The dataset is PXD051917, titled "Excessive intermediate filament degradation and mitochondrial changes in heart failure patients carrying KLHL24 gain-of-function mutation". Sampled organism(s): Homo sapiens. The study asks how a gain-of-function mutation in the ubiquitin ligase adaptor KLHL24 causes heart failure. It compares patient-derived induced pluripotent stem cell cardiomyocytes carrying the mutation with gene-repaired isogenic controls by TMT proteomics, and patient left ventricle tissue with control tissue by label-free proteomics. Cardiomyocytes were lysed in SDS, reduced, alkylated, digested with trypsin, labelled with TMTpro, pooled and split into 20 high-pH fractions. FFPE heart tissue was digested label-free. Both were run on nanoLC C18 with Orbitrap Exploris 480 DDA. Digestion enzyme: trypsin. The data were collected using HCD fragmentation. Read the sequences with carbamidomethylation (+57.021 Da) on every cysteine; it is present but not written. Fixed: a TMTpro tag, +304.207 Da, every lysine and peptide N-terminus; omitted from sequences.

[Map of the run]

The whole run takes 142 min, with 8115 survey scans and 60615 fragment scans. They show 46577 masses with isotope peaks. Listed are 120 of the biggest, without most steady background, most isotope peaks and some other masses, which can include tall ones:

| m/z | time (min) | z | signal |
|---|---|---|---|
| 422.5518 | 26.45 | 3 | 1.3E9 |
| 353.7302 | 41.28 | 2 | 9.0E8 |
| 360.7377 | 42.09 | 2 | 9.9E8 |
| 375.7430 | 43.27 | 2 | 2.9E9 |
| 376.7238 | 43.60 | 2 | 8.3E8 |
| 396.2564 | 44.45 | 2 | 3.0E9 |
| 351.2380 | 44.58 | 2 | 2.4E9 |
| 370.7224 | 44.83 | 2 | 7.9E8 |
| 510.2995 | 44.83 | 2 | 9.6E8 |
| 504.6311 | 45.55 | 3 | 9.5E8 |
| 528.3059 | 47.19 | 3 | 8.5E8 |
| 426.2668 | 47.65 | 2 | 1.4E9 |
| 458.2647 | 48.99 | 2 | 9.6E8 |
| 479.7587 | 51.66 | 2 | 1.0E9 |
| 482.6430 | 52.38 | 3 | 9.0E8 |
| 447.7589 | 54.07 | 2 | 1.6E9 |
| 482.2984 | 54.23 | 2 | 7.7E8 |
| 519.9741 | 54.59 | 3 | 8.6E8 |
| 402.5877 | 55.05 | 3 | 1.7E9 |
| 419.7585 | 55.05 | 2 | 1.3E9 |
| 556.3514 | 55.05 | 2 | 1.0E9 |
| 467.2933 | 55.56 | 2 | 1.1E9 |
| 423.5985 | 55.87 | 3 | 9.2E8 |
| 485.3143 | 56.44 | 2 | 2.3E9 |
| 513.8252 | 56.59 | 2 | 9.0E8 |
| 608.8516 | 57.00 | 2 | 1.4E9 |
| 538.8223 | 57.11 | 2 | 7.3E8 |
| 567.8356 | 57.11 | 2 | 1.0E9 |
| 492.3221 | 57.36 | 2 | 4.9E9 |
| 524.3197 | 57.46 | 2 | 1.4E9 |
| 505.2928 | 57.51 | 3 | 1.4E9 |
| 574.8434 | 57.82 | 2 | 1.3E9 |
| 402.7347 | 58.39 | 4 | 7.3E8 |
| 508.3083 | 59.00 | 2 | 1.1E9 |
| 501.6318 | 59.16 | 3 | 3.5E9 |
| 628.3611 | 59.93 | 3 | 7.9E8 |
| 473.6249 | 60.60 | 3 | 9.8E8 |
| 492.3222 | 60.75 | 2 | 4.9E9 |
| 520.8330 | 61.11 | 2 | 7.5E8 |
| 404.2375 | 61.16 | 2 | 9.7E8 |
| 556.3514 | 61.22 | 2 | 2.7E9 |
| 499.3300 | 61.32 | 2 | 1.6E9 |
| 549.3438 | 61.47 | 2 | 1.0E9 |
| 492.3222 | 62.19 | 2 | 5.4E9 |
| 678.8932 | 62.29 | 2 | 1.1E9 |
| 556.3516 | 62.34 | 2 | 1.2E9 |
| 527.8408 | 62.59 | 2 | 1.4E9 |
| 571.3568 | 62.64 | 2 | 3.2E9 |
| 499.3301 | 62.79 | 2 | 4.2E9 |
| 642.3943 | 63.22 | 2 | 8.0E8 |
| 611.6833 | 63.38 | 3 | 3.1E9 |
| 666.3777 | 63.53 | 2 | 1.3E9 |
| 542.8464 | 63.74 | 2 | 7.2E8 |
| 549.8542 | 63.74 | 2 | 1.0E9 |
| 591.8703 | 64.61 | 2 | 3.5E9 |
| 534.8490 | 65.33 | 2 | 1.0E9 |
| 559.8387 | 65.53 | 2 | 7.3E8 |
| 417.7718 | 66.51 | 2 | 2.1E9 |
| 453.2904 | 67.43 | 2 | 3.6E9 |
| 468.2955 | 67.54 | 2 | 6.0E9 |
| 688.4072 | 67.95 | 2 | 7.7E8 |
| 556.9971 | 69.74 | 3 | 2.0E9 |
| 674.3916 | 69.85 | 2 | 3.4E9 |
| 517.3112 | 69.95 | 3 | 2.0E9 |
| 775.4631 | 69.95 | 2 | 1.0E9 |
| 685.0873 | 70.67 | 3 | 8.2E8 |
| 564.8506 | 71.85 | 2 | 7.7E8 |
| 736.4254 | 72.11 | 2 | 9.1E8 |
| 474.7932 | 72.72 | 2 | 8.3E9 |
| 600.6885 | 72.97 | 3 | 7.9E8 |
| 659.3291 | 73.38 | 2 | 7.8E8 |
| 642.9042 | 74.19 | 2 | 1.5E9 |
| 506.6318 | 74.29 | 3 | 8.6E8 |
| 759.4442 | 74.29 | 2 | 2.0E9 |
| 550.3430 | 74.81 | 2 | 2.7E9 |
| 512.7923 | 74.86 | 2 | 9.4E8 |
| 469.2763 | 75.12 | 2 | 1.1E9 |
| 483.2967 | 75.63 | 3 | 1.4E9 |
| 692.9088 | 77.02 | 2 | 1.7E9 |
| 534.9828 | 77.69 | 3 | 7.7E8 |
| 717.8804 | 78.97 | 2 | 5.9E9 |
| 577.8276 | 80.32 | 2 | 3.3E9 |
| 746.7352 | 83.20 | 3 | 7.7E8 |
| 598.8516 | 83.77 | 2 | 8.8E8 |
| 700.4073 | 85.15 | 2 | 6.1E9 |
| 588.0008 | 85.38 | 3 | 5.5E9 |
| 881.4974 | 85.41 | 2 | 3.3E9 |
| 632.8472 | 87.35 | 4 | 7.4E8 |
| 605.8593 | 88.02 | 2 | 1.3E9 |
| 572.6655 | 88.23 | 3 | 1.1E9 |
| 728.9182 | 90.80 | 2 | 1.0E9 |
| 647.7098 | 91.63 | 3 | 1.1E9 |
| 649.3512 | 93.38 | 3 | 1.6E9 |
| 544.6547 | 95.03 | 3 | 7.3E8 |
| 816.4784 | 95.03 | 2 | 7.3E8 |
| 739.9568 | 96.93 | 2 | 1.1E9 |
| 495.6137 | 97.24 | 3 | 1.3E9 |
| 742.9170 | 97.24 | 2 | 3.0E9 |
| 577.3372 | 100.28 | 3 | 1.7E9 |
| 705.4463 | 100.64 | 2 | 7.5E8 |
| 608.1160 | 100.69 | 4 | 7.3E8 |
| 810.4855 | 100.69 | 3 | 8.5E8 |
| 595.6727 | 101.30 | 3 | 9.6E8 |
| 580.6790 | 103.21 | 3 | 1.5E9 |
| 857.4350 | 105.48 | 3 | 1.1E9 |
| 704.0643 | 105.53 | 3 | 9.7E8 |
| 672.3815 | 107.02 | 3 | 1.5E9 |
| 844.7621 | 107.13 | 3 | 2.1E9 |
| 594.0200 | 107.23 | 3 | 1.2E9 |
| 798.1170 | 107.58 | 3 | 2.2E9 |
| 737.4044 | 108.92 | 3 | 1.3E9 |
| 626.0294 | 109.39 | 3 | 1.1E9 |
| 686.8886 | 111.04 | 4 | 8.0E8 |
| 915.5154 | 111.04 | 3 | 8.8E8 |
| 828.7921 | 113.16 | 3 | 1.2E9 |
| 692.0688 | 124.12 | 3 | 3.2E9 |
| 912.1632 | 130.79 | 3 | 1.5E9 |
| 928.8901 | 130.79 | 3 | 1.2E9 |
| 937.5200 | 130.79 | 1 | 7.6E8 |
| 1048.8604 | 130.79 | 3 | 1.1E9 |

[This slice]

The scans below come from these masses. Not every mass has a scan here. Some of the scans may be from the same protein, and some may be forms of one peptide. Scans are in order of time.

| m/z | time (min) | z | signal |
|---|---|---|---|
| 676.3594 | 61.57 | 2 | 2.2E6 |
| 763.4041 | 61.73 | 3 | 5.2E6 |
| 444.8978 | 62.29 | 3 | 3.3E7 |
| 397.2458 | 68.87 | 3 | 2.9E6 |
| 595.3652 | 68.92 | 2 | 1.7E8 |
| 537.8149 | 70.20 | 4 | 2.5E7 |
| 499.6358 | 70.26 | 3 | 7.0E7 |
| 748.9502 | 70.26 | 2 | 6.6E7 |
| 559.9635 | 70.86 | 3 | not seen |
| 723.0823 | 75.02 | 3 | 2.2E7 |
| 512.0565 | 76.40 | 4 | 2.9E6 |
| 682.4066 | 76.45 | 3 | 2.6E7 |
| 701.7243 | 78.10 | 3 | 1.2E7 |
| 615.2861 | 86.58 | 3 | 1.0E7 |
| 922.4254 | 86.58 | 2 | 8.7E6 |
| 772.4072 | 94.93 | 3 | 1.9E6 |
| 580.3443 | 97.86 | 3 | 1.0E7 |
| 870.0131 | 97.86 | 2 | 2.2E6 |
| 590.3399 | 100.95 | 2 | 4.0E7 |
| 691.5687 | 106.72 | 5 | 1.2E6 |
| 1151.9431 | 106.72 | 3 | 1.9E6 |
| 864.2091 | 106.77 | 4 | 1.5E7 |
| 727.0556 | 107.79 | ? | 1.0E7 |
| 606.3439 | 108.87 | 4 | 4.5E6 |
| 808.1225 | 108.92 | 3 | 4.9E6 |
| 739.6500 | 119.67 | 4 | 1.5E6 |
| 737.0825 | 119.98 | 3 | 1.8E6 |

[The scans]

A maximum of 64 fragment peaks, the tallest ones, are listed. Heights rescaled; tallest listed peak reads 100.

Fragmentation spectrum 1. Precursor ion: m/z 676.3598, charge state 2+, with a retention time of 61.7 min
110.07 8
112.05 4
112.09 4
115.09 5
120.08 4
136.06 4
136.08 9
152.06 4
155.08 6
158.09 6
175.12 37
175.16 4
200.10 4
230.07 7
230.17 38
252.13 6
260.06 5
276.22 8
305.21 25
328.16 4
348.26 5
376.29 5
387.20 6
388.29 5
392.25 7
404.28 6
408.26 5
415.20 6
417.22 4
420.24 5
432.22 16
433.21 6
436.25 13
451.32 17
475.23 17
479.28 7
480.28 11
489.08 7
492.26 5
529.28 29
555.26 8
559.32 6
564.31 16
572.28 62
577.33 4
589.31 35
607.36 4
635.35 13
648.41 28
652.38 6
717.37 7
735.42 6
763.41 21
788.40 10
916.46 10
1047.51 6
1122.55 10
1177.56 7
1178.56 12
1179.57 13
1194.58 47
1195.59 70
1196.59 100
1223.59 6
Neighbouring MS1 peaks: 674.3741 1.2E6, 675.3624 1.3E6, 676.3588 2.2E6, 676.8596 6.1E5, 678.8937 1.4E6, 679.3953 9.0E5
Candidates, best first:
#1 MQAQPPGYR, probability 99%
Ion assignments:
m/z 112.09: R-NH3 immonium
m/z 136.08: Y immonium
m/z 158.09: y1-NH3
m/z 175.12: y1
m/z 252.13: PPG internal
m/z 305.21: intact tag
m/z 328.16: QAQ internal
m/z 408.26: a1
m/z 415.20: PPGY internal
m/z 436.25: b1
m/z 475.23: y4-NH3
m/z 492.26: y4
m/z 564.31: b2
m/z 572.28: y5-NH3
m/z 589.31: y5
m/z 607.36: a3
m/z 635.35: b3
m/z 717.37: y6
m/z 735.42: a4
m/z 763.41: b4
m/z 788.40: y7
m/z 916.46: y8

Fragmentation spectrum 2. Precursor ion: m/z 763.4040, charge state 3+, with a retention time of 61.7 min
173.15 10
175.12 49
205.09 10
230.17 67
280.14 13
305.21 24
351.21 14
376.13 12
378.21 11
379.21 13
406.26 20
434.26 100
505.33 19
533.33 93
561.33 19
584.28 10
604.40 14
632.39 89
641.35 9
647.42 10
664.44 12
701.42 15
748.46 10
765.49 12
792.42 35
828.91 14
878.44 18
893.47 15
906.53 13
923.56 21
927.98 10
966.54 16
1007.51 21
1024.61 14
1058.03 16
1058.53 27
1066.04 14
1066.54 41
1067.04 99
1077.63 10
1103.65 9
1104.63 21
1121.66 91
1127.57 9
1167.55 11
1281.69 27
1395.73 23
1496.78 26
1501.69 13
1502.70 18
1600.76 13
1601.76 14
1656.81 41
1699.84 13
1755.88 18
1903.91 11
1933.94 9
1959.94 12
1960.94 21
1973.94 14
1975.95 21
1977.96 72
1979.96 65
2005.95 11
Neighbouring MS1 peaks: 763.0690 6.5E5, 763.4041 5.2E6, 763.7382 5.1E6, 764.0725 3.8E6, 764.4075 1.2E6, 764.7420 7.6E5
Candidates, best first:
#1 EVVCTNCPTGTTGKR, probability 99%
Ion assignments:
m/z 175.12: y1
m/z 305.21: intact tag
m/z 376.13: CTN internal
m/z 406.26: a1
m/z 434.26: b1
m/z 505.33: a2
m/z 533.33: b2
m/z 561.33: y8 2+
m/z 604.40: a3
m/z 632.39: b3
m/z 641.35: y9 2+
m/z 647.42: y3-NH3
m/z 664.44: y3
m/z 748.46: y4-NH3
m/z 765.49: y4
m/z 792.42: b4
m/z 828.91: y12 2+
m/z 878.44: y13 2+
m/z 893.47: b5
m/z 906.53: y6-NH3
m/z 923.56: y6
m/z 927.98: y14 2+
m/z 1007.51: b6
m/z 1024.61: y7
m/z 1103.65: y8-H2O
m/z 1104.63: y8-NH3
m/z 1121.66: y8
m/z 1167.55: b7
m/z 1281.69: y9
m/z 1395.73: y10
m/z 1496.78: y11
m/z 1656.81: y12
m/z 1755.88: y13

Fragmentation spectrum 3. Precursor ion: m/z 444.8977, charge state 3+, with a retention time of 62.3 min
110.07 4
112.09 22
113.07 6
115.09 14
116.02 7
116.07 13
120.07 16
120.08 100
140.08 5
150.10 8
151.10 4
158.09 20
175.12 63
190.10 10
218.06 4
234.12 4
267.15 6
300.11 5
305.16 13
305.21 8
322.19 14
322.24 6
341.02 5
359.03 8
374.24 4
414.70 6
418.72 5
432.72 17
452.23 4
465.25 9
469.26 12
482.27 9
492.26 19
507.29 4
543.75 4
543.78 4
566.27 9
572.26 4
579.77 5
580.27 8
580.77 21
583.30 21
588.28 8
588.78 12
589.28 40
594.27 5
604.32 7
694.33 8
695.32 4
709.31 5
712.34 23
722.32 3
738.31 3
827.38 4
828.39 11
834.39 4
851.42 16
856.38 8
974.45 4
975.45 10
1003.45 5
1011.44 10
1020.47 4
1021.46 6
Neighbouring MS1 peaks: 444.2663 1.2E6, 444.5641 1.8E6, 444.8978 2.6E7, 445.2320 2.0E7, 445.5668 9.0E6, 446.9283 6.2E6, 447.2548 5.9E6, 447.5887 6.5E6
Candidates, best first:
#1 CRENFFR, probability 99%
Ion assignments:
m/z 112.09: R-NH3 immonium
m/z 120.08: F immonium
m/z 158.09: y1-NH3
m/z 175.12: y1
m/z 305.16: y2-NH3
m/z 305.21: intact tag
m/z 322.19: y2
m/z 432.72: b4 2+
m/z 452.23: y3-NH3
m/z 465.25: b1
m/z 469.26: y3
m/z 566.27: y4-NH3
m/z 583.30: y4
m/z 604.32: b2-NH3
m/z 694.33: y5-H2O
m/z 695.32: y5-NH3
m/z 712.34: y5
m/z 851.42: y6-NH3

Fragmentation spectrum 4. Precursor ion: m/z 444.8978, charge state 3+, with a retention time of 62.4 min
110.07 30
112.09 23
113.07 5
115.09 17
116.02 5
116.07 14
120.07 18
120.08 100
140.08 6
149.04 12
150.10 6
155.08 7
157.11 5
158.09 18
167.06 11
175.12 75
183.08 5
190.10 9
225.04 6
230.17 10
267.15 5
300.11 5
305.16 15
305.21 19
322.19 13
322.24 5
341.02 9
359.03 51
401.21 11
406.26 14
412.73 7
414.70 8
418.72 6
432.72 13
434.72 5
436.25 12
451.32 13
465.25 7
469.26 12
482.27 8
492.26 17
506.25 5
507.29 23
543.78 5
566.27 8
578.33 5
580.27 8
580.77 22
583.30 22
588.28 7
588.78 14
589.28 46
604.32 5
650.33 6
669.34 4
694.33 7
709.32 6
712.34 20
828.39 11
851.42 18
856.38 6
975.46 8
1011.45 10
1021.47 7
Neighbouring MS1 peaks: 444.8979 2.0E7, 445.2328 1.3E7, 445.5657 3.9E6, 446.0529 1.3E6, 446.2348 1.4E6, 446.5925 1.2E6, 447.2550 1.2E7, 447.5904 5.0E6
Same precursor as scan 3 and at about the same time. Shared peaks include that scan's b1, b4 2+, y1, y2, y3, y4 and y5.
Candidates, best first:
#1 CRENFFR, probability 99%
Ion assignments:
m/z 112.09: R-NH3 immonium
m/z 120.08: F immonium
m/z 157.11: y1-H2O
m/z 158.09: y1-NH3
m/z 175.12: y1
m/z 305.16: y2-NH3
m/z 305.21: intact tag
m/z 322.19: y2
m/z 432.72: b4 2+
m/z 434.72: y6 2+
m/z 465.25: b1
m/z 469.26: y3
m/z 506.25: b5 2+
m/z 566.27: y4-NH3
m/z 583.30: y4
m/z 604.32: b2-NH3
m/z 694.33: y5-H2O
m/z 712.34: y5
m/z 851.42: y6-NH3

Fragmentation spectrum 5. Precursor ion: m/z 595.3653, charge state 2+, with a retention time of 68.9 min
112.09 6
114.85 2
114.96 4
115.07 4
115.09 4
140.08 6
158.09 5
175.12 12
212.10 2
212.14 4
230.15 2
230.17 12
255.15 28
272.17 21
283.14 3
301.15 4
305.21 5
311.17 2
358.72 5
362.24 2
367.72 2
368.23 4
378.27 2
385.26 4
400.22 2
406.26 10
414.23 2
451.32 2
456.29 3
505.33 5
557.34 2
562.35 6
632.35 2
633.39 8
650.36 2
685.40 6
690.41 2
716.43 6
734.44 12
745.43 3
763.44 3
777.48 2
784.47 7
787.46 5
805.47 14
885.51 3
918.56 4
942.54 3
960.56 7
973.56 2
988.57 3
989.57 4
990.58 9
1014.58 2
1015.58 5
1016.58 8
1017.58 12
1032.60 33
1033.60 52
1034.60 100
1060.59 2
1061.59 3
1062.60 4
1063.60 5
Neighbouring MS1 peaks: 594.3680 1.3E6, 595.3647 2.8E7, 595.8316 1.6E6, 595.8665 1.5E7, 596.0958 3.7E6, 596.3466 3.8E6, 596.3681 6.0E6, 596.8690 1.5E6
Candidates, best first:
#1 TVGATALPR, probability 99%
Ion assignments:
m/z 112.09: R-NH3 immonium
m/z 158.09: y1-NH3
m/z 175.12: y1
m/z 255.15: y2-NH3
m/z 272.17: y2
m/z 301.15: GATA internal
m/z 305.21: intact tag
m/z 368.23: y3-NH3
m/z 378.27: a1
m/z 385.26: y3
m/z 406.26: b1
m/z 456.29: y4
m/z 505.33: b2
m/z 557.34: y5
m/z 562.35: b3
m/z 633.39: b4
m/z 685.40: y7
m/z 716.43: b5-H2O
m/z 734.44: b5
m/z 777.48: a6
m/z 784.47: y8
m/z 787.46: b6-H2O
m/z 805.47: b6
m/z 918.56: b7

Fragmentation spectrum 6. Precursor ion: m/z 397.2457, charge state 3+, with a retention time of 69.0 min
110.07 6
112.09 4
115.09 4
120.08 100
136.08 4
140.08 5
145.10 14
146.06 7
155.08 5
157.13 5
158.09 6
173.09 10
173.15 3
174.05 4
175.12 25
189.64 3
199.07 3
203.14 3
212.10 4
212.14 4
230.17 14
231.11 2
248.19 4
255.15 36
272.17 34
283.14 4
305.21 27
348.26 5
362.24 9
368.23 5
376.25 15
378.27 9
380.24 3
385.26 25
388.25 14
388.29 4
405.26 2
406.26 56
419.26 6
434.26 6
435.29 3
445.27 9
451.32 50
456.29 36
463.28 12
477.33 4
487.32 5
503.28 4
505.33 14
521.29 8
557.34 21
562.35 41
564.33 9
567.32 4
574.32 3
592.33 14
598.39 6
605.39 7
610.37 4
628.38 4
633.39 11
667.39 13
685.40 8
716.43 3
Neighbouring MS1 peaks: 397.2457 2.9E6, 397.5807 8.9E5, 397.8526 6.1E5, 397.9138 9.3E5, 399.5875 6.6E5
Same neutral mass as scan 5, at another charge and at about the same time. The peaks in common include scan 5's b3, b4, y1, y2, y3, y4, y5 and y7.
Candidates, best first:
#1 TVGATALPR, probability 99%
Ion assignments:
m/z 112.09: R-NH3 immonium
m/z 145.10: AT-CO internal
m/z 155.08: AT-H2O internal
m/z 158.09: y1-NH3
m/z 173.09: AT internal
m/z 175.12: y1
m/z 255.15: y2-NH3
m/z 272.17: y2
m/z 305.21: intact tag
m/z 368.23: y3-NH3
m/z 378.27: a1
m/z 385.26: y3
m/z 406.26: b1
m/z 456.29: y4
m/z 477.33: a2
m/z 487.32: b2-H2O
m/z 505.33: b2
m/z 557.34: y5
m/z 562.35: b3
m/z 605.39: a4
m/z 610.37: y6-H2O
m/z 628.38: y6
m/z 633.39: b4
m/z 667.39: y7-H2O
m/z 685.40: y7
m/z 716.43: b5-H2O

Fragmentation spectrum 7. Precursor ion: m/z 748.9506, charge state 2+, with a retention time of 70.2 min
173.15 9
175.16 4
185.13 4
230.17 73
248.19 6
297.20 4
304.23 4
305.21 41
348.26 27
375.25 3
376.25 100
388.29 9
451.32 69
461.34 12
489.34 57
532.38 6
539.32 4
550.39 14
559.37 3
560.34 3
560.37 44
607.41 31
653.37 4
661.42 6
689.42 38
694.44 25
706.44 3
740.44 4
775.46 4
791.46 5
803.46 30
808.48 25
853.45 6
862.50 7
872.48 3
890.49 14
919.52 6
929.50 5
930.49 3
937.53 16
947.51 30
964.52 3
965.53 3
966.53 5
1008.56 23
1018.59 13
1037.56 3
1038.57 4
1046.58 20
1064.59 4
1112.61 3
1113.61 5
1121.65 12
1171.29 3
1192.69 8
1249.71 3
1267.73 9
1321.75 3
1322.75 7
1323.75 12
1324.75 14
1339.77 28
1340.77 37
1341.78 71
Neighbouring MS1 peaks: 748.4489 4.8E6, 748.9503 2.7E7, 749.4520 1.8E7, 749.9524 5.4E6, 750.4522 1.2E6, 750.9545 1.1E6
Candidates, best first:
#1 ALAENSGVK, probability 99%
Ion assignments:
m/z 185.13: LA internal
m/z 305.21: intact tag
m/z 348.26: a1
m/z 376.25: b1
m/z 451.32: y1
m/z 461.34: a2
m/z 489.34: b2
m/z 532.38: a3
m/z 550.39: y2
m/z 560.37: b3
m/z 607.41: y3
m/z 661.42: a4
m/z 689.42: b4
m/z 694.44: y4
m/z 740.44: p-NH3 2+
m/z 775.46: a5
m/z 791.46: y5-NH3
m/z 803.46: b5
m/z 808.48: y5
m/z 862.50: a6
m/z 872.48: b6-H2O
m/z 890.49: b6
m/z 919.52: y6-H2O
m/z 929.50: b7-H2O
m/z 930.49: b7-NH3
m/z 937.53: y6
m/z 947.51: b7
m/z 1008.56: y7
m/z 1018.59: a8
m/z 1046.58: b8
m/z 1121.65: y8

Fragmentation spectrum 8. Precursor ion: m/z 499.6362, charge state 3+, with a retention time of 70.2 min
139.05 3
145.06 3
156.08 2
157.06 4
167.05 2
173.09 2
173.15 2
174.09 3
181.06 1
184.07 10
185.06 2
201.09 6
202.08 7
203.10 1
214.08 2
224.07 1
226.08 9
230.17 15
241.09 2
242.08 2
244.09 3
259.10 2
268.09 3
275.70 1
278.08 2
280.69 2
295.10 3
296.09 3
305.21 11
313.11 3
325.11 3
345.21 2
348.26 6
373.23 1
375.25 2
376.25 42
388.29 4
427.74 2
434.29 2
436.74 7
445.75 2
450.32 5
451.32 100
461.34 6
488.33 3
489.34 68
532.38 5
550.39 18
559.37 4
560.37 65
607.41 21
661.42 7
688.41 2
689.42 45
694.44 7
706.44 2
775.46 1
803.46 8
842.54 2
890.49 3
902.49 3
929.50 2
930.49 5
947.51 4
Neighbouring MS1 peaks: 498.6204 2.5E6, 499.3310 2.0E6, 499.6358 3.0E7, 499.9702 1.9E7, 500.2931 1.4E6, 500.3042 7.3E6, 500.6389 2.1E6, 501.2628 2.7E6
The same neutral mass as scan 7, in a different charge state and at about the same time. The peaks in common include that scan's b4, b5, b6, b7, y1, y2, y3 and y4.
Candidates, best first:
#1 ALAENSGVK, probability 99%
Ion assignments:
m/z 145.06: SG internal
m/z 173.09: AE-CO internal
m/z 174.09: NS-CO internal
m/z 184.07: NS-H2O internal
m/z 201.09: AE internal
m/z 202.08: NS internal
m/z 226.08: EN-H2O internal
m/z 241.09: NSG-H2O internal
m/z 244.09: EN internal
m/z 259.10: NSG internal
m/z 275.70: y2 2+
m/z 305.21: intact tag
m/z 348.26: a1
m/z 376.25: b1
m/z 434.29: y1-NH3
m/z 451.32: y1
m/z 461.34: a2
m/z 489.34: b2
m/z 532.38: a3
m/z 550.39: y2
m/z 560.37: b3
m/z 607.41: y3
m/z 661.42: a4
m/z 689.42: b4
m/z 694.44: y4
m/z 775.46: a5
m/z 803.46: b5
m/z 890.49: b6
m/z 929.50: b7-H2O
m/z 930.49: b7-NH3
m/z 947.51: b7

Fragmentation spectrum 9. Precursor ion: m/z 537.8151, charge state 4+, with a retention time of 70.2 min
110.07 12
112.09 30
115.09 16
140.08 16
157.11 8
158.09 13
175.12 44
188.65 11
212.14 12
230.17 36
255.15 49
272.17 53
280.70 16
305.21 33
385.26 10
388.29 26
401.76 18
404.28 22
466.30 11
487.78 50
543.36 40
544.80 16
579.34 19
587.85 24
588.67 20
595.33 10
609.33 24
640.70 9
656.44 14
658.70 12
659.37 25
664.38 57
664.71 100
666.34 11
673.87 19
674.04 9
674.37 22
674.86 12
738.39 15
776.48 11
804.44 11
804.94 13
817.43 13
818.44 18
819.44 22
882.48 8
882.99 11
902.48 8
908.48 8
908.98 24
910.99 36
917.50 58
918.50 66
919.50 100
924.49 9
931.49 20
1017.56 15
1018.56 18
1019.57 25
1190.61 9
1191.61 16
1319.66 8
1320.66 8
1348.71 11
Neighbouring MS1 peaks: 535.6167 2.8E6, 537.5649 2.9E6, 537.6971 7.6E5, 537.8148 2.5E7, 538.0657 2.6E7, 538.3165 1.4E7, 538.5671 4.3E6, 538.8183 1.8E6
Candidates, best first:
#1 VRIEGDNENKLPR, probability 99%
Ion assignments:
m/z 112.09: R-NH3 immonium
m/z 157.11: y1-H2O
m/z 158.09: y1-NH3
m/z 175.12: y1
m/z 255.15: y2-NH3
m/z 272.17: y2
m/z 280.70: b2 2+
m/z 305.21: intact tag
m/z 385.26: y3
m/z 401.76: b4 2+
m/z 404.28: b1
m/z 466.30: y5 2+
m/z 487.78: b6 2+
m/z 543.36: b2-NH3
m/z 544.80: b7 2+
m/z 579.34: y7-NH3 2+
m/z 587.85: y7 2+
m/z 588.67: b10 3+
m/z 609.33: b8 2+
m/z 656.44: b3-NH3
m/z 666.34: b9 2+
m/z 673.87: y9 2+
m/z 674.37: y9 2+ iso1
m/z 738.39: y10 2+

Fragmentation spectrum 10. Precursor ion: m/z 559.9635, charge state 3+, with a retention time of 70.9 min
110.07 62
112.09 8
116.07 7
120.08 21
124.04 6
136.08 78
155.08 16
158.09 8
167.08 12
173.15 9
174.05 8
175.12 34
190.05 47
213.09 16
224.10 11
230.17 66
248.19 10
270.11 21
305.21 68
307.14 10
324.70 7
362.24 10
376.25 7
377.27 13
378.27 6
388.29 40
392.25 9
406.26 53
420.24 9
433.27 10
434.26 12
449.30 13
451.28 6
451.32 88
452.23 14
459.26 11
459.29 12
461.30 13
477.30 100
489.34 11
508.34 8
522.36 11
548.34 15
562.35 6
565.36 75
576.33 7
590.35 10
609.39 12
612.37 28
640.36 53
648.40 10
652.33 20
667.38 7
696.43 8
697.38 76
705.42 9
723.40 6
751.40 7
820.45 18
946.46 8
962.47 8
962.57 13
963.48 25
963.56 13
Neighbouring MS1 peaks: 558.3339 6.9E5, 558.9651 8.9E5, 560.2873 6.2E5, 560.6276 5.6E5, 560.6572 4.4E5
Candidates, best first:
#1 TAYGPN[Deamidated]GM[Oxidation]NK, probability 80%
#2 TAYGP[Oxidation]N[Deamidated]GMNK, probability 15%
The site of the modification is ambiguous.
Ion assignments (first sequence):
m/z 136.08: Y immonium
m/z 155.08: GP internal
m/z 213.09: PN[Deamidated] internal
m/z 270.11: GPN[Deamidated] internal
m/z 305.21: intact tag
m/z 378.27: a1
m/z 406.26: b1
m/z 449.30: a2
m/z 451.32: y1
m/z 459.29: b2-H2O
m/z 477.30: b2
m/z 548.34: y2-NH3
m/z 565.36: y2
m/z 612.37: a3
m/z 640.36: b3
m/z 648.40: y3-CH4SO
m/z 697.38: b4
m/z 705.42: y4-CH4SO
m/z 820.45: y5-CH4SO

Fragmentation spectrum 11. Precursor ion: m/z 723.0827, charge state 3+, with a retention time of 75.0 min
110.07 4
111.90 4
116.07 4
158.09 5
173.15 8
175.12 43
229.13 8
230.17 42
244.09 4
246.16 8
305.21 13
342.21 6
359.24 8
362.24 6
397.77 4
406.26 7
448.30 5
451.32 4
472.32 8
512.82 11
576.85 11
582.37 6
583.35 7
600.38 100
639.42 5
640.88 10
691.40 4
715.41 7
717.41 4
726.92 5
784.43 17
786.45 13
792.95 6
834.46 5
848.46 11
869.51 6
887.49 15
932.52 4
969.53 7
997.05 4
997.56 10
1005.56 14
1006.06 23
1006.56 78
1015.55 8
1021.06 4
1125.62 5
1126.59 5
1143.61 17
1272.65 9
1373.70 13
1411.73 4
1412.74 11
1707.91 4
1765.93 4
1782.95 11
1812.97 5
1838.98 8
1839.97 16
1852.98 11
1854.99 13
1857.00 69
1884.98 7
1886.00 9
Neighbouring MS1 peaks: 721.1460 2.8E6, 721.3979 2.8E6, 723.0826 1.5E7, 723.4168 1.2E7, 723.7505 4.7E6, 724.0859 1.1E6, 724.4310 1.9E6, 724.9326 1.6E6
Candidates, best first:
#1 GKTEQQTADQLLAR, probability 99%
Ion assignments:
m/z 158.09: y1-NH3
m/z 175.12: y1
m/z 229.13: y2-NH3
m/z 244.09: DQ internal
m/z 246.16: y2
m/z 305.21: intact tag
m/z 342.21: y3-NH3
m/z 359.24: y3
m/z 362.24: b1
m/z 397.77: b2 2+
m/z 448.30: b3 2+
m/z 472.32: y4
m/z 512.82: b4 2+
m/z 576.85: b5 2+
m/z 583.35: y5-NH3
m/z 600.38: y5
m/z 640.88: b6 2+
m/z 691.40: b7 2+
m/z 715.41: y6
m/z 717.41: p-NH3 3+
m/z 726.92: b8 2+
m/z 784.43: b9 2+
m/z 786.45: y7
m/z 848.46: b10 2+
m/z 887.49: y8
m/z 1015.55: y9
m/z 1126.59: y10-NH3
m/z 1143.61: y10
m/z 1272.65: y11
m/z 1373.70: y12

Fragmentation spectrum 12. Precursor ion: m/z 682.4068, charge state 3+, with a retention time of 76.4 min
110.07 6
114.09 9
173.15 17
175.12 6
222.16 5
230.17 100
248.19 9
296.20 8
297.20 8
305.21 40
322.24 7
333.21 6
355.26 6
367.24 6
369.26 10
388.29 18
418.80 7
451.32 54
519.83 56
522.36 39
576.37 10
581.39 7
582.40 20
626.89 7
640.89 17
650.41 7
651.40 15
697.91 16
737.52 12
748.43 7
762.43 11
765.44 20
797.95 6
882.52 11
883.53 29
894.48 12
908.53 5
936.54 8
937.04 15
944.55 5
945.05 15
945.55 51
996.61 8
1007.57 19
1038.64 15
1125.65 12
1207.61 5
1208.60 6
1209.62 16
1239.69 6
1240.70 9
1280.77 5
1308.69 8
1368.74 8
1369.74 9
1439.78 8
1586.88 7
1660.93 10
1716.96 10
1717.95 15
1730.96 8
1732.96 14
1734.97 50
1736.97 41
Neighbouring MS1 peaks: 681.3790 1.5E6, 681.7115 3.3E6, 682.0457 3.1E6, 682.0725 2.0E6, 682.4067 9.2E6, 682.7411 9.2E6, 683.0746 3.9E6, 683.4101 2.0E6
Candidates, best first:
#1 KVSDLENEAK, probability 99%
Ion assignments:
m/z 305.21: intact tag
m/z 369.26: b1 2+
m/z 418.80: b2 2+
m/z 451.32: y1
m/z 519.83: b4 2+
m/z 522.36: y2
m/z 576.37: b5 2+
m/z 640.89: b6 2+
m/z 651.40: y3
m/z 697.91: b7 2+
m/z 737.52: b1
m/z 762.43: b8 2+
m/z 765.44: y4
m/z 797.95: b9 2+
m/z 894.48: y5
m/z 1007.57: y6
m/z 1038.64: b4
m/z 1209.62: y8
m/z 1280.77: b6
m/z 1308.69: y9

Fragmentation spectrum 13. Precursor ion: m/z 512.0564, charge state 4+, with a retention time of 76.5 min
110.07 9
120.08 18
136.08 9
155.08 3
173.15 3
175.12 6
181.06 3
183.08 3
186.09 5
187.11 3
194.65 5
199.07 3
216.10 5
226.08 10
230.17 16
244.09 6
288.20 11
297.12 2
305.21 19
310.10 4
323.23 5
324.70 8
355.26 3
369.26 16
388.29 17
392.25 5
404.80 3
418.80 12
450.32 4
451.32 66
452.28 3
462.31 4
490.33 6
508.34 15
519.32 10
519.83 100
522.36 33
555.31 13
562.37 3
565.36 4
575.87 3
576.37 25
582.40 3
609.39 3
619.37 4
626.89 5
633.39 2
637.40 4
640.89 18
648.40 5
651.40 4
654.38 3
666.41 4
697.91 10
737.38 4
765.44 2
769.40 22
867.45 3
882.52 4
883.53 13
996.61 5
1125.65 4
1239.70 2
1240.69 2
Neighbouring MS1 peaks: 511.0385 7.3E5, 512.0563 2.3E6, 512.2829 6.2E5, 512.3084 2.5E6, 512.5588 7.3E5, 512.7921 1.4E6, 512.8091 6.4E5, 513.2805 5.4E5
Same neutral mass as scan 12, at another charge and at about the same time. Recurring here: that scan's b4 2+, b5 2+, b6 2+, b7 2+, y1, y2, y3 and y4.
Candidates, best first:
#1 KVSDLENEAK, probability 99%
Ion assignments:
m/z 187.11: VS internal
m/z 216.10: EN-CO internal
m/z 226.08: EN-H2O internal
m/z 244.09: EN internal
m/z 305.21: intact tag
m/z 369.26: b1 2+
m/z 418.80: b2 2+
m/z 451.32: y1
m/z 462.31: b3 2+
m/z 519.83: b4 2+
m/z 522.36: y2
m/z 576.37: b5 2+
m/z 633.39: y3-H2O
m/z 640.89: b6 2+
m/z 651.40: y3
m/z 697.91: b7 2+
m/z 765.44: y4

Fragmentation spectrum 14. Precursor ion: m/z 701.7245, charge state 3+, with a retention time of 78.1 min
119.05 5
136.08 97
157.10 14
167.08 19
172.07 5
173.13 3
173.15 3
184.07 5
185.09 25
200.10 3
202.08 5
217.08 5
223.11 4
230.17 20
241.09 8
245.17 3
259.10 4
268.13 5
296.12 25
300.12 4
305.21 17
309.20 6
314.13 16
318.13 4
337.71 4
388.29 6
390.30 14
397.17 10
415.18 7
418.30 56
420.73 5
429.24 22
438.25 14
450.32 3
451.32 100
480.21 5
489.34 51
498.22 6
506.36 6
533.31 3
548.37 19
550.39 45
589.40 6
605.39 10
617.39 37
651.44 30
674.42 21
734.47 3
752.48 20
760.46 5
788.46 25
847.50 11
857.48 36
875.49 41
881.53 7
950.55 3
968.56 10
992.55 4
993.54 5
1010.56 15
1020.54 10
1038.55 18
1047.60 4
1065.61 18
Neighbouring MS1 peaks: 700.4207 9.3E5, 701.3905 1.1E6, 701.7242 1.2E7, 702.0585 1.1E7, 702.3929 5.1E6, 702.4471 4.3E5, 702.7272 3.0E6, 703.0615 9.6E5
Candidates, best first:
#1 IAQGNSYPSETTVK, probability 99%
Ion assignments:
m/z 136.08: Y immonium
m/z 157.10: PS-CO internal
m/z 167.08: PS-H2O internal
m/z 172.07: GN internal
m/z 184.07: NS-H2O internal
m/z 185.09: PS internal
m/z 200.10: AQ internal
m/z 202.08: NS internal
m/z 217.08: SE internal
m/z 241.09: GNS-H2O internal
m/z 259.10: GNS internal
m/z 296.12: PSE-H2O internal
m/z 300.12: SET-H2O internal
m/z 305.21: intact tag
m/z 314.13: PSE internal
m/z 318.13: SET internal
m/z 390.30: a1
m/z 415.18: PSET internal
m/z 418.30: b1
m/z 451.32: y1
m/z 489.34: b2
m/z 533.31: y7 2+
m/z 550.39: y2
m/z 589.40: a3
m/z 617.39: b3
m/z 651.44: y3
m/z 674.42: b4
m/z 734.47: y4-H2O
m/z 752.48: y4
m/z 760.46: a5
m/z 788.46: b5
m/z 847.50: a6
m/z 857.48: b6-H2O
m/z 875.49: b6
m/z 881.53: y5
m/z 950.55: y6-H2O
m/z 968.56: y6
m/z 1010.56: a7
m/z 1020.54: b7-H2O
m/z 1038.55: b7
m/z 1047.60: y7-H2O
m/z 1065.61: y7

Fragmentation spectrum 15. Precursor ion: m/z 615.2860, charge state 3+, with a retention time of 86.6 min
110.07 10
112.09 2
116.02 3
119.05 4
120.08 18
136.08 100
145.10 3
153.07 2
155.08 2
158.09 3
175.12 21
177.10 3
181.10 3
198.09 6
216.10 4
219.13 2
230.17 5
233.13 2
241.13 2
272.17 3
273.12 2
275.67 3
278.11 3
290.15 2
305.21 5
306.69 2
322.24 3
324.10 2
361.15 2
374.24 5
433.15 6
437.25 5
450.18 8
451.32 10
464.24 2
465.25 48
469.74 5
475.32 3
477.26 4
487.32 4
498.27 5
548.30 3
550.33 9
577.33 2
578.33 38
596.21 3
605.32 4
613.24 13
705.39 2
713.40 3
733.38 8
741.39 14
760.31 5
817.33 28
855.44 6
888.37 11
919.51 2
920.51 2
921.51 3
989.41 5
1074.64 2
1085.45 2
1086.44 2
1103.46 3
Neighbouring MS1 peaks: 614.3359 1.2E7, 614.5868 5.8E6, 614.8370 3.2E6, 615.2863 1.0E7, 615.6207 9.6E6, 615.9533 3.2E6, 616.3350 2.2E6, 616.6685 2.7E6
Candidates, best first:
#1 CIYNTAGFYCDR, probability 99%
Ion assignments:
m/z 112.09: R-NH3 immonium
m/z 120.08: F immonium
m/z 136.08: Y immonium
m/z 158.09: y1-NH3
m/z 175.12: y1
m/z 198.09: NT-H2O internal
m/z 216.10: NT internal
m/z 273.12: y2-NH3
m/z 278.11: YN internal
m/z 290.15: y2
m/z 305.21: intact tag
m/z 324.10: YC internal
m/z 433.15: y3-NH3
m/z 437.25: a1
m/z 450.18: y3
m/z 465.25: b1
m/z 550.33: a2
m/z 578.33: b2
m/z 596.21: y4-NH3
m/z 613.24: y4
m/z 713.40: a3
m/z 741.39: b3
m/z 760.31: y5
m/z 817.33: y6
m/z 855.44: b4
m/z 888.37: y7
m/z 989.41: y8
m/z 1085.45: y9-H2O
m/z 1086.44: y9-NH3
m/z 1103.46: y9

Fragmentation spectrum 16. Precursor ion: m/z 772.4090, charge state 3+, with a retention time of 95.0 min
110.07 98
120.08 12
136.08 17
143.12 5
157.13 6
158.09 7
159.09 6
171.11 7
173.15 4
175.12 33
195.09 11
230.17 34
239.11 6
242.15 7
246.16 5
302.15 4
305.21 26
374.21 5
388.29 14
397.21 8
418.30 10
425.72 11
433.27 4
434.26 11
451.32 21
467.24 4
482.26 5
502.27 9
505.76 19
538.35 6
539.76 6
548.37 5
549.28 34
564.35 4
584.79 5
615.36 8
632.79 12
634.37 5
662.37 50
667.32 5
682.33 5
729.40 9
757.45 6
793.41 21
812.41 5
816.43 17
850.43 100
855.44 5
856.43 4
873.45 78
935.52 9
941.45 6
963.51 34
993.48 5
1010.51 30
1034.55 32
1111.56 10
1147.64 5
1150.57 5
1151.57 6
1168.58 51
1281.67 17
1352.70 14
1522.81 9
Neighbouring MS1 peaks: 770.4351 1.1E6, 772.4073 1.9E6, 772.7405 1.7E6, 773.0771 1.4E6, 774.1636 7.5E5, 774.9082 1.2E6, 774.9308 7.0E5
Candidates, best first:
#1 EDLMGLAIGTHGSNIQQAR, probability 99%
Ion assignments:
m/z 110.07: H immonium
m/z 143.12: GL-CO internal
m/z 158.09: y1-NH3
m/z 171.11: GL internal
m/z 175.12: y1
m/z 195.09: HG internal
m/z 239.11: TH internal
m/z 242.15: IQ internal
m/z 246.16: y2
m/z 302.15: LMG internal
m/z 305.21: intact tag
m/z 374.21: y3
m/z 434.26: b1
m/z 502.27: y4
m/z 505.76: y9 2+
m/z 549.28: b2
m/z 584.79: y11 2+
m/z 615.36: y5
m/z 634.37: a3
m/z 662.37: b3
m/z 729.40: y6
m/z 793.41: b4
m/z 816.43: y7
m/z 850.43: b5
m/z 855.44: y8-H2O
m/z 856.43: y8-NH3
m/z 873.45: y8
m/z 935.52: a6
m/z 963.51: b6
m/z 993.48: y9-NH3
m/z 1010.51: y9
m/z 1034.55: b7
m/z 1111.56: y10
m/z 1147.64: b8
m/z 1150.57: y11-H2O
m/z 1151.57: y11-H2O iso1
m/z 1168.58: y11
m/z 1281.67: y12
m/z 1352.70: y13
m/z 1522.81: y15

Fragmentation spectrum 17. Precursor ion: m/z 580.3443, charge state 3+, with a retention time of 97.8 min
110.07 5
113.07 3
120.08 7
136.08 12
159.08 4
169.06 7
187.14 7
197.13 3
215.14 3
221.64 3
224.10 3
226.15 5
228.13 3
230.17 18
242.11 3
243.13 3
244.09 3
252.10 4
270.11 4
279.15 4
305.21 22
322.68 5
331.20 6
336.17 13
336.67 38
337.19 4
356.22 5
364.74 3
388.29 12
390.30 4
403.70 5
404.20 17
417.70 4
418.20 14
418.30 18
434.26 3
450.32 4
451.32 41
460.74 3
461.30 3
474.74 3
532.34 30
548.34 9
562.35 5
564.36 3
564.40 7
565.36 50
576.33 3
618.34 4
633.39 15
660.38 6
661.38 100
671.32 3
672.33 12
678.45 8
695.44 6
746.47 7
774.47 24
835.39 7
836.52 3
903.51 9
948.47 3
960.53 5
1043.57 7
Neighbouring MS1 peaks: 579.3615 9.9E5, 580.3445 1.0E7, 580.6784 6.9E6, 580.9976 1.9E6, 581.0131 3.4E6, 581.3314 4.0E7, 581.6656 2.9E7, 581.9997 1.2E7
Candidates, best first:
#1 LNEIEGTLNK, probability 99%
Ion assignments:
m/z 159.08: GT internal
m/z 187.14: TL-CO internal
m/z 197.13: TL-H2O internal
m/z 215.14: TL internal
m/z 228.13: LN internal
m/z 243.13: EI internal
m/z 244.09: NE internal
m/z 305.21: intact tag
m/z 390.30: a1
m/z 418.30: b1
m/z 451.32: y1
m/z 532.34: b2
m/z 548.34: y2-NH3
m/z 565.36: y2
m/z 633.39: a3
m/z 661.38: b3
m/z 678.45: y3
m/z 746.47: a4
m/z 774.47: b4
m/z 836.52: y5
m/z 903.51: b5
m/z 960.53: b6
m/z 1043.57: b7-H2O
Further peaks fit a co-eluting peptide: HDDYLVMLK (3+), giving y2 564.40, b3 672.33, y3 695.44, b4 835.39, b5 948.47

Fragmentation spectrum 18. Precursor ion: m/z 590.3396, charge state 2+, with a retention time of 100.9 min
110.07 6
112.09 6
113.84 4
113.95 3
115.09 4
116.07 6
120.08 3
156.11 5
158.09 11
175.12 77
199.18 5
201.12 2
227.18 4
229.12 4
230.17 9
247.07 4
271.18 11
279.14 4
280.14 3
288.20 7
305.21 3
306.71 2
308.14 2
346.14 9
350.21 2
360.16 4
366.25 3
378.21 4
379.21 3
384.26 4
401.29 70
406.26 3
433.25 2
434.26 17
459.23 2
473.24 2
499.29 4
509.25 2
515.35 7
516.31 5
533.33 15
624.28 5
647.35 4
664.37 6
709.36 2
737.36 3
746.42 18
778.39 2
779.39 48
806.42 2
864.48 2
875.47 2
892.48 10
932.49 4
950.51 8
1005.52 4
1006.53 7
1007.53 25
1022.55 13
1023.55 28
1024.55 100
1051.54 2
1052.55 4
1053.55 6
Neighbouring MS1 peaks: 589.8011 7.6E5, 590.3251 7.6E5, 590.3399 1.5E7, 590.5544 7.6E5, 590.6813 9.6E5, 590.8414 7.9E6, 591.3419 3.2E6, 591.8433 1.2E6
Candidates, best first:
#1 EVMDLLR, probability 99%
Ion assignments:
m/z 112.09: R-NH3 immonium
m/z 158.09: y1-NH3
m/z 175.12: y1
m/z 199.18: LL-CO internal
m/z 201.12: DL-CO internal
m/z 227.18: LL internal
m/z 229.12: DL internal
m/z 247.07: MD internal
m/z 271.18: y2-NH3
m/z 288.20: y2
m/z 305.21: intact tag
m/z 346.14: VMD internal
m/z 360.16: MDL internal
m/z 384.26: y3-NH3
m/z 401.29: y3
m/z 406.26: a1
m/z 434.26: b1
m/z 459.23: VMDL internal
m/z 473.24: MDLL internal
m/z 499.29: y4-NH3
m/z 516.31: y4
m/z 533.33: b2
m/z 647.35: y5
m/z 664.37: b3
m/z 746.42: y6
m/z 779.39: b4
m/z 864.48: a5
m/z 892.48: b5

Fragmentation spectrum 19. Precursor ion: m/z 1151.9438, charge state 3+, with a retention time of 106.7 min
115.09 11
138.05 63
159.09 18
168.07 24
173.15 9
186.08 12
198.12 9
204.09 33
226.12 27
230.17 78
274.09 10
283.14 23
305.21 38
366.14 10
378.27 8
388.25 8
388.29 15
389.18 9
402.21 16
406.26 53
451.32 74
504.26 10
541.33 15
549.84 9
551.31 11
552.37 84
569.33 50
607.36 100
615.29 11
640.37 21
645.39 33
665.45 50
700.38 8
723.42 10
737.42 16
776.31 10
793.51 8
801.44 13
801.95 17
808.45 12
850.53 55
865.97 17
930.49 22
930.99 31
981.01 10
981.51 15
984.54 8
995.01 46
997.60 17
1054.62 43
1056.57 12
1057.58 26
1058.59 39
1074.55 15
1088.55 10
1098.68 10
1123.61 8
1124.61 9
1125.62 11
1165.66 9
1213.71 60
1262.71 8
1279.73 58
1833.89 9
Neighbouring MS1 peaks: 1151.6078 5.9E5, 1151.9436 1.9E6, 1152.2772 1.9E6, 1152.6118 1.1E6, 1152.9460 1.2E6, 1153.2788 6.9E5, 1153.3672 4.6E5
Candidates, best first:
#1 TYPKDPYQEEEWPQGFGQLTK, probability 99%
Ion assignments:
m/z 159.09: W immonium
m/z 198.12: PQ-CO internal
m/z 226.12: PQ internal
m/z 283.14: PQG internal
m/z 305.21: intact tag
m/z 378.27: a1
m/z 388.25: y4-H2O 2+
m/z 389.18: PYQ internal
m/z 406.26: b1
m/z 451.32: y1
m/z 541.33: a2
m/z 549.84: b4 2+
m/z 551.31: b2-H2O
m/z 552.37: y2
m/z 569.33: b2
m/z 607.36: b5 2+
m/z 615.29: PQGFGQ internal
m/z 640.37: y9 2+
m/z 645.39: PKD internal
m/z 665.45: y3
m/z 737.42: b7 2+
m/z 776.31: PYQEEE internal
m/z 793.51: y4
m/z 801.44: b8 2+
m/z 801.95: b8 2+ iso1
m/z 808.45: YPKD internal
m/z 850.53: y5
m/z 865.97: b9 2+
m/z 930.49: b10 2+
m/z 930.99: b10 2+ iso1
m/z 995.01: b11 2+
m/z 997.60: y6
m/z 1054.62: y7
m/z 1098.68: b4
m/z 1165.66: y8-NH3
m/z 1213.71: b5
m/z 1262.71: y9-NH3
m/z 1279.73: y9

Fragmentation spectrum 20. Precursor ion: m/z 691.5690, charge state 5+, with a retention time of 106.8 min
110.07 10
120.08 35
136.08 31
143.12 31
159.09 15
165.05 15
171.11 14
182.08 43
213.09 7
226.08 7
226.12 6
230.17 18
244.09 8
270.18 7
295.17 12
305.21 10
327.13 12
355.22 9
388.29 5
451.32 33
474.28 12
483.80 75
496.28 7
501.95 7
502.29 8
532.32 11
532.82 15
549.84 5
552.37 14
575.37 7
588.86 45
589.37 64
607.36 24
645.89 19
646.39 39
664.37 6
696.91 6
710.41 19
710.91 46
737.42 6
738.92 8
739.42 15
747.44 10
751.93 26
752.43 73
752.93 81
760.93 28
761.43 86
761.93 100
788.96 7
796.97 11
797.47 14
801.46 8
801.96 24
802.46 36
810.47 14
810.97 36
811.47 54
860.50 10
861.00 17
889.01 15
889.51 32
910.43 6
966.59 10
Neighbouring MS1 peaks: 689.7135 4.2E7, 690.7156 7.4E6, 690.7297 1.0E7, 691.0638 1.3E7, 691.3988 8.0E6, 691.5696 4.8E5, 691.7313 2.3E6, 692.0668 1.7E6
Same neutral mass as scan 19, at another charge and at about the same time. Recurring here: scan 19's b4 2+, b5 2+, b7 2+, y1 and y2.
Candidates, best first:
#1 TYPKDPYQEEEWPQGFGQLTK, probability 90%
Ion assignments:
m/z 120.08: F immonium
m/z 136.08: Y immonium
m/z 159.09: W immonium
m/z 305.21: intact tag
m/z 451.32: y1
m/z 549.84: b4 2+
m/z 552.37: y2
m/z 607.36: b5 2+
m/z 737.42: b7 2+

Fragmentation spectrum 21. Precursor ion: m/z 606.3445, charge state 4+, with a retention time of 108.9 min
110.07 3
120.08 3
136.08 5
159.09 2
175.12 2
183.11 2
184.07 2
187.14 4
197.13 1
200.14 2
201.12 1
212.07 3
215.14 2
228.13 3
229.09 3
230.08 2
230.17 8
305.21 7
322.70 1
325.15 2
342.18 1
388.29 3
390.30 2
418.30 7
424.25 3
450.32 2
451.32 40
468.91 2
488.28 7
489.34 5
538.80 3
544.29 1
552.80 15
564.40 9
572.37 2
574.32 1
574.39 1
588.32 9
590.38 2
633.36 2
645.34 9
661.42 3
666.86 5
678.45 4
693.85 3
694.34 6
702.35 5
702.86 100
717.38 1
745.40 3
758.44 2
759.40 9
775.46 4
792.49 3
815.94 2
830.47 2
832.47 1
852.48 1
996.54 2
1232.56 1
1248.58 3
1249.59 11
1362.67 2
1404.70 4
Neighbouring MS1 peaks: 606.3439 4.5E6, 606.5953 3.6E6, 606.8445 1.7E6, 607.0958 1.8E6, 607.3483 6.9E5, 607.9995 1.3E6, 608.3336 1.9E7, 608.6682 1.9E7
Candidates, best first:
#1 GRDTLQEANDILNNLK, probability 99%
Ion assignments:
m/z 187.14: TL-CO internal
m/z 197.13: TL-H2O internal
m/z 200.14: LN-CO internal
m/z 215.14: TL internal
m/z 228.13: LN internal
m/z 229.09: NN internal
m/z 230.08: ND internal
m/z 305.21: intact tag
m/z 342.18: LNN internal
m/z 424.25: b5 2+
m/z 451.32: y1
m/z 488.28: b6 2+
m/z 544.29: b7-NH3 2+
m/z 552.80: b7 2+
m/z 564.40: y2
m/z 588.32: b8 2+
m/z 633.36: b3
m/z 645.34: b9 2+
m/z 661.42: y3-NH3
m/z 678.45: y3
m/z 693.85: b10-H2O 2+
m/z 694.34: b10-NH3 2+
m/z 702.86: b10 2+
m/z 717.38: b4-NH3
m/z 759.40: b11 2+
m/z 775.46: y4-NH3
m/z 792.49: y4
m/z 815.94: b12 2+
m/z 830.47: b5-NH3
m/z 1404.70: b10

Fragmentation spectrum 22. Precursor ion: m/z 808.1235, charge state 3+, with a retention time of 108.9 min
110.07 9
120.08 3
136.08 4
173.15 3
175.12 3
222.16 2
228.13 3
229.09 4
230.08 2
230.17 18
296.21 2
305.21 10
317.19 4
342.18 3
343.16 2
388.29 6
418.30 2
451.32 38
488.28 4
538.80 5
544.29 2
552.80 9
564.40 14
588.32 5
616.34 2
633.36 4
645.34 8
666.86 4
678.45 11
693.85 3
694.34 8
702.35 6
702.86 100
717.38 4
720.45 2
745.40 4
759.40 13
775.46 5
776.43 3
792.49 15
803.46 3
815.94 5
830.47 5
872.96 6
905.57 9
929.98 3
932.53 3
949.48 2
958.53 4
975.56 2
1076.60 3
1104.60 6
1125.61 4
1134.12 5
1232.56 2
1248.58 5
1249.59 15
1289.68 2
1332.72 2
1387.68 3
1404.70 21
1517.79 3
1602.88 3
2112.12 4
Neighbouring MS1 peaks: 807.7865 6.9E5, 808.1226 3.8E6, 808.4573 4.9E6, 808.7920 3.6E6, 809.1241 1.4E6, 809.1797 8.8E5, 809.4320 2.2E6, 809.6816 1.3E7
Same neutral mass as scan 21, at another charge and at about the same time. Shared peaks include scan 21's b10, b10 2+, b11 2+, b12 2+, y1, y2, y3 and y4.
Candidates, best first:
#1 GRDTLQEANDILNNLK, probability 99%
Ion assignments:
m/z 228.13: LN internal
m/z 229.09: NN internal
m/z 230.08: ND internal
m/z 305.21: intact tag
m/z 317.19: b3 2+
m/z 342.18: LNN internal
m/z 343.16: NDI internal
m/z 451.32: y1
m/z 488.28: b6 2+
m/z 544.29: b7-NH3 2+
m/z 552.80: b7 2+
m/z 564.40: y2
m/z 588.32: b8 2+
m/z 616.34: b3-NH3
m/z 633.36: b3
m/z 645.34: b9 2+
m/z 678.45: y3
m/z 693.85: b10-H2O 2+
m/z 694.34: b10-NH3 2+
m/z 702.86: b10 2+
m/z 717.38: b4-NH3
m/z 759.40: b11 2+
m/z 775.46: y4-NH3
m/z 792.49: y4
m/z 815.94: b12 2+
m/z 830.47: b5-NH3
m/z 872.96: b13 2+
m/z 905.57: y5
m/z 929.98: b14 2+
m/z 958.53: b6-NH3
m/z 975.56: b6
m/z 1076.60: a7
m/z 1104.60: b7
m/z 1289.68: b9
m/z 1387.68: b10-NH3
m/z 1404.70: b10
m/z 1517.79: b11

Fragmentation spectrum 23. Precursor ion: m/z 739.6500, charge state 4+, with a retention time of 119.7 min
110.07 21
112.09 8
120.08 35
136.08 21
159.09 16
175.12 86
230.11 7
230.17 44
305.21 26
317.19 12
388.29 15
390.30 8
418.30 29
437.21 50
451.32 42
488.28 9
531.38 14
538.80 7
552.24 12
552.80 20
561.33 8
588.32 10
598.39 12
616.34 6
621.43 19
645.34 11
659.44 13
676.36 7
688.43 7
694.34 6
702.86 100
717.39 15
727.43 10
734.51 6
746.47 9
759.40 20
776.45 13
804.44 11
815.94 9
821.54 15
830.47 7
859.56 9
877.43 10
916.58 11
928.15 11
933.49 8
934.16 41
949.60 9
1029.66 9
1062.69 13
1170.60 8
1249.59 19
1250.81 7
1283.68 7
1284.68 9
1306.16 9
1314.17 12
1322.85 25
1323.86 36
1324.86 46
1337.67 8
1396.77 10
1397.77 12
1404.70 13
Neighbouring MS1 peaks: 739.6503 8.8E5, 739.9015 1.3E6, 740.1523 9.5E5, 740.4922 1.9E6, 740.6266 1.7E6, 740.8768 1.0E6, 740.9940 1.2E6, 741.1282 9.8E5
Relative to scan 21, this peptide measures about 533.22 Da heavier. Shared peaks include scan 21's b6 2+, b7 2+, b8 2+, b9 2+, b10, b10 2+, b11 2+ and b12 2+.
Candidates, best first:
#1 GRDTLQEANDILNNLKDFDR, probability 99%
Ion assignments:
m/z 112.09: R-NH3 immonium
m/z 120.08: F immonium
m/z 175.12: y1
m/z 305.21: intact tag
m/z 317.19: b3 2+
m/z 437.21: y3
m/z 488.28: b6 2+
m/z 552.24: y4
m/z 552.80: b7 2+
m/z 588.32: b8 2+
m/z 616.34: b3-NH3
m/z 645.34: b9 2+
m/z 694.34: b10-NH3 2+
m/z 702.86: b10 2+
m/z 717.39: b4-NH3
m/z 759.40: b11 2+
m/z 776.45: y10 2+
m/z 815.94: b12 2+
m/z 830.47: b5-NH3
m/z 1404.70: b10
Further peaks fit a co-eluting peptide: LLQSLGLK (2+), giving y1 451.32, b2 531.38, y3 621.43, b3 659.44, y4 734.51, b4 746.47, y5 821.54, b5 859.56, b6 916.58, y6 949.60, b7 1029.66, y7 1062.69

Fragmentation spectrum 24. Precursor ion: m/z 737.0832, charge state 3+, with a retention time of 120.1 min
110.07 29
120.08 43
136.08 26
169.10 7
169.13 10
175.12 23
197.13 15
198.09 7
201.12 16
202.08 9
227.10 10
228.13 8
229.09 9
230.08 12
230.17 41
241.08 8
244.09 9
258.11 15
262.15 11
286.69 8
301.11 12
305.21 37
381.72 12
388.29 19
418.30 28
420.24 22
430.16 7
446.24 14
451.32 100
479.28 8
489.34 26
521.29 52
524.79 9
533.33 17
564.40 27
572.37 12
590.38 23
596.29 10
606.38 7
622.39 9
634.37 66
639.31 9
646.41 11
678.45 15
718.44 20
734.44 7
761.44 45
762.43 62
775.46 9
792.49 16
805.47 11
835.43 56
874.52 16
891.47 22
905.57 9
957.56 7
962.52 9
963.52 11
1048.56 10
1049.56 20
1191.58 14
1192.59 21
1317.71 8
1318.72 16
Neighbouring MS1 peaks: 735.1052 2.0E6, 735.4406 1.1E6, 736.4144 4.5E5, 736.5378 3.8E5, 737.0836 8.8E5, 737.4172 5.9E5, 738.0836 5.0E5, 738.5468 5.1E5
Relative to scan 22, the neutral mass is about 213.12 Da lighter. Recurring here: that scan's y1, y2, y3, y4 and y5. Moved by the same mass: that scan's b3 to 420.24 (b1 here), b6 to 762.43 (b4 here), b7 to 891.47 (b5 here), b10 to 1191.58 (b8 here).
Candidates, best first:
#1 DTLQEANDILNNLK, probability 99%
Ion assignments:
m/z 301.11: AND internal
m/z 305.21: intact tag
m/z 420.24: b1
m/z 430.16: EAND internal
m/z 451.32: y1
m/z 521.29: b2
m/z 564.40: y2
m/z 606.38: a3
m/z 634.37: b3
m/z 678.45: y3
m/z 734.44: a4
m/z 762.43: b4
m/z 775.46: y4-NH3
m/z 792.49: y4
m/z 891.47: b5
m/z 905.57: y5
m/z 962.52: b6
m/z 963.52: b6 iso1
m/z 1191.58: b8
Further peaks fit a co-eluting peptide: LATQSNEITIPVTFESR (3+), giving y1 175.12, y2 262.15, b2 489.34, b3 590.38, y5 639.31, b4 718.44, b5 805.47, y7 835.43, b7 1048.56, y9 1049.56

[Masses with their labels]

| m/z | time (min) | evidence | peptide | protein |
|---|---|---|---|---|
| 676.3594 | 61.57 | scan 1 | MQAQPPGYR | ACP2 |
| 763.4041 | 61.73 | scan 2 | EVVCTNCPTGTTGKR | LAMC1 |
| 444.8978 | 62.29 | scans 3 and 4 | CRENFFR | LAMC1 |
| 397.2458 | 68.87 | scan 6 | TVGATALPR | CCT8 |
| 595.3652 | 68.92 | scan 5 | TVGATALPR | CCT8 |
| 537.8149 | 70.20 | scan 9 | VRIEGDNENKLPR | FXR1 |
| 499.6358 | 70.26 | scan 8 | ALAENSGVK | CCT8 |
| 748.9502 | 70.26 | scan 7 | ALAENSGVK | CCT8 |
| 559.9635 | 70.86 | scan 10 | TAYGPN[Deamidated]GM[Oxidation]NK (site uncertain) | CCT8 |
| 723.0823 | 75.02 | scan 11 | GKTEQQTADQLLAR | LAMC1 |
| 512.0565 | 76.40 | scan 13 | KVSDLENEAK | LAMC1 |
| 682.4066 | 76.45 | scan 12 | KVSDLENEAK | LAMC1 |
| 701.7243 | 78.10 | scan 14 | IAQGNSYPSETTVK | LAMC1 |
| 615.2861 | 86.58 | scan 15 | CIYNTAGFYCDR | LAMC1 |
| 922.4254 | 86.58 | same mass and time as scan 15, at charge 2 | CIYNTAGFYCDR | LAMC1 |
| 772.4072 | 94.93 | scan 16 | EDLMGLAIGTHGSNIQQAR | FXR1 |
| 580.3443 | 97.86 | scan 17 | LNEIEGTLNK | LAMC1 |
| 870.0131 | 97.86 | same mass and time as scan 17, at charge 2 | LNEIEGTLNK | LAMC1 |
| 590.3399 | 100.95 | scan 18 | EVMDLLR | LAMC1 |
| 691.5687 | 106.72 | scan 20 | TYPKDPYQEEEWPQGFGQLTK | ACP2 |
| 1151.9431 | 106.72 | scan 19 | TYPKDPYQEEEWPQGFGQLTK | ACP2 |
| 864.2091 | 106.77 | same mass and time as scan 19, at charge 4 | TYPKDPYQEEEWPQGFGQLTK | ACP2 |
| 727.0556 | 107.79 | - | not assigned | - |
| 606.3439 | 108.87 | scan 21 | GRDTLQEANDILNNLK | LAMC1 |
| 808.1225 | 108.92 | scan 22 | GRDTLQEANDILNNLK | LAMC1 |
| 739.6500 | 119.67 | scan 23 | GRDTLQEANDILNNLKDFDR | LAMC1 |
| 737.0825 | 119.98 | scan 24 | DTLQEANDILNNLK | LAMC1 |

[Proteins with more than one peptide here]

- Scans 1, 19 and 20: 2 peptides of Lysosomal acid phosphatase (ACP2, P11117). These scans cover residues 50-70 and 406-414 of its 423 residues.
- Scans 2, 3, 4, 11, 12, 13, 14, 15, 17, 18, 21, 22, 23 and 24: 11 peptides of Laminin subunit gamma-1 (LAMC1, P11047). These scans cover residues 382-388, 609-622, 789-803, 852-863, 1081-1087, 1328-1341, 1356-1375, 1535-1544 and 1557-1566 of its 1609 residues.
- Scans 5, 6, 7, 8 and 10: 3 peptides of T-complex protein 1 subunit theta (CCT8, P50990). These scans cover residues 45-54, 327-335 and 451-459 of its 548 residues.
- Scans 9 and 16: 2 peptides of RNA-binding protein FXR1 (FXR1, P51114). These scans cover residues 227-245 and 316-328 of its 621 residues.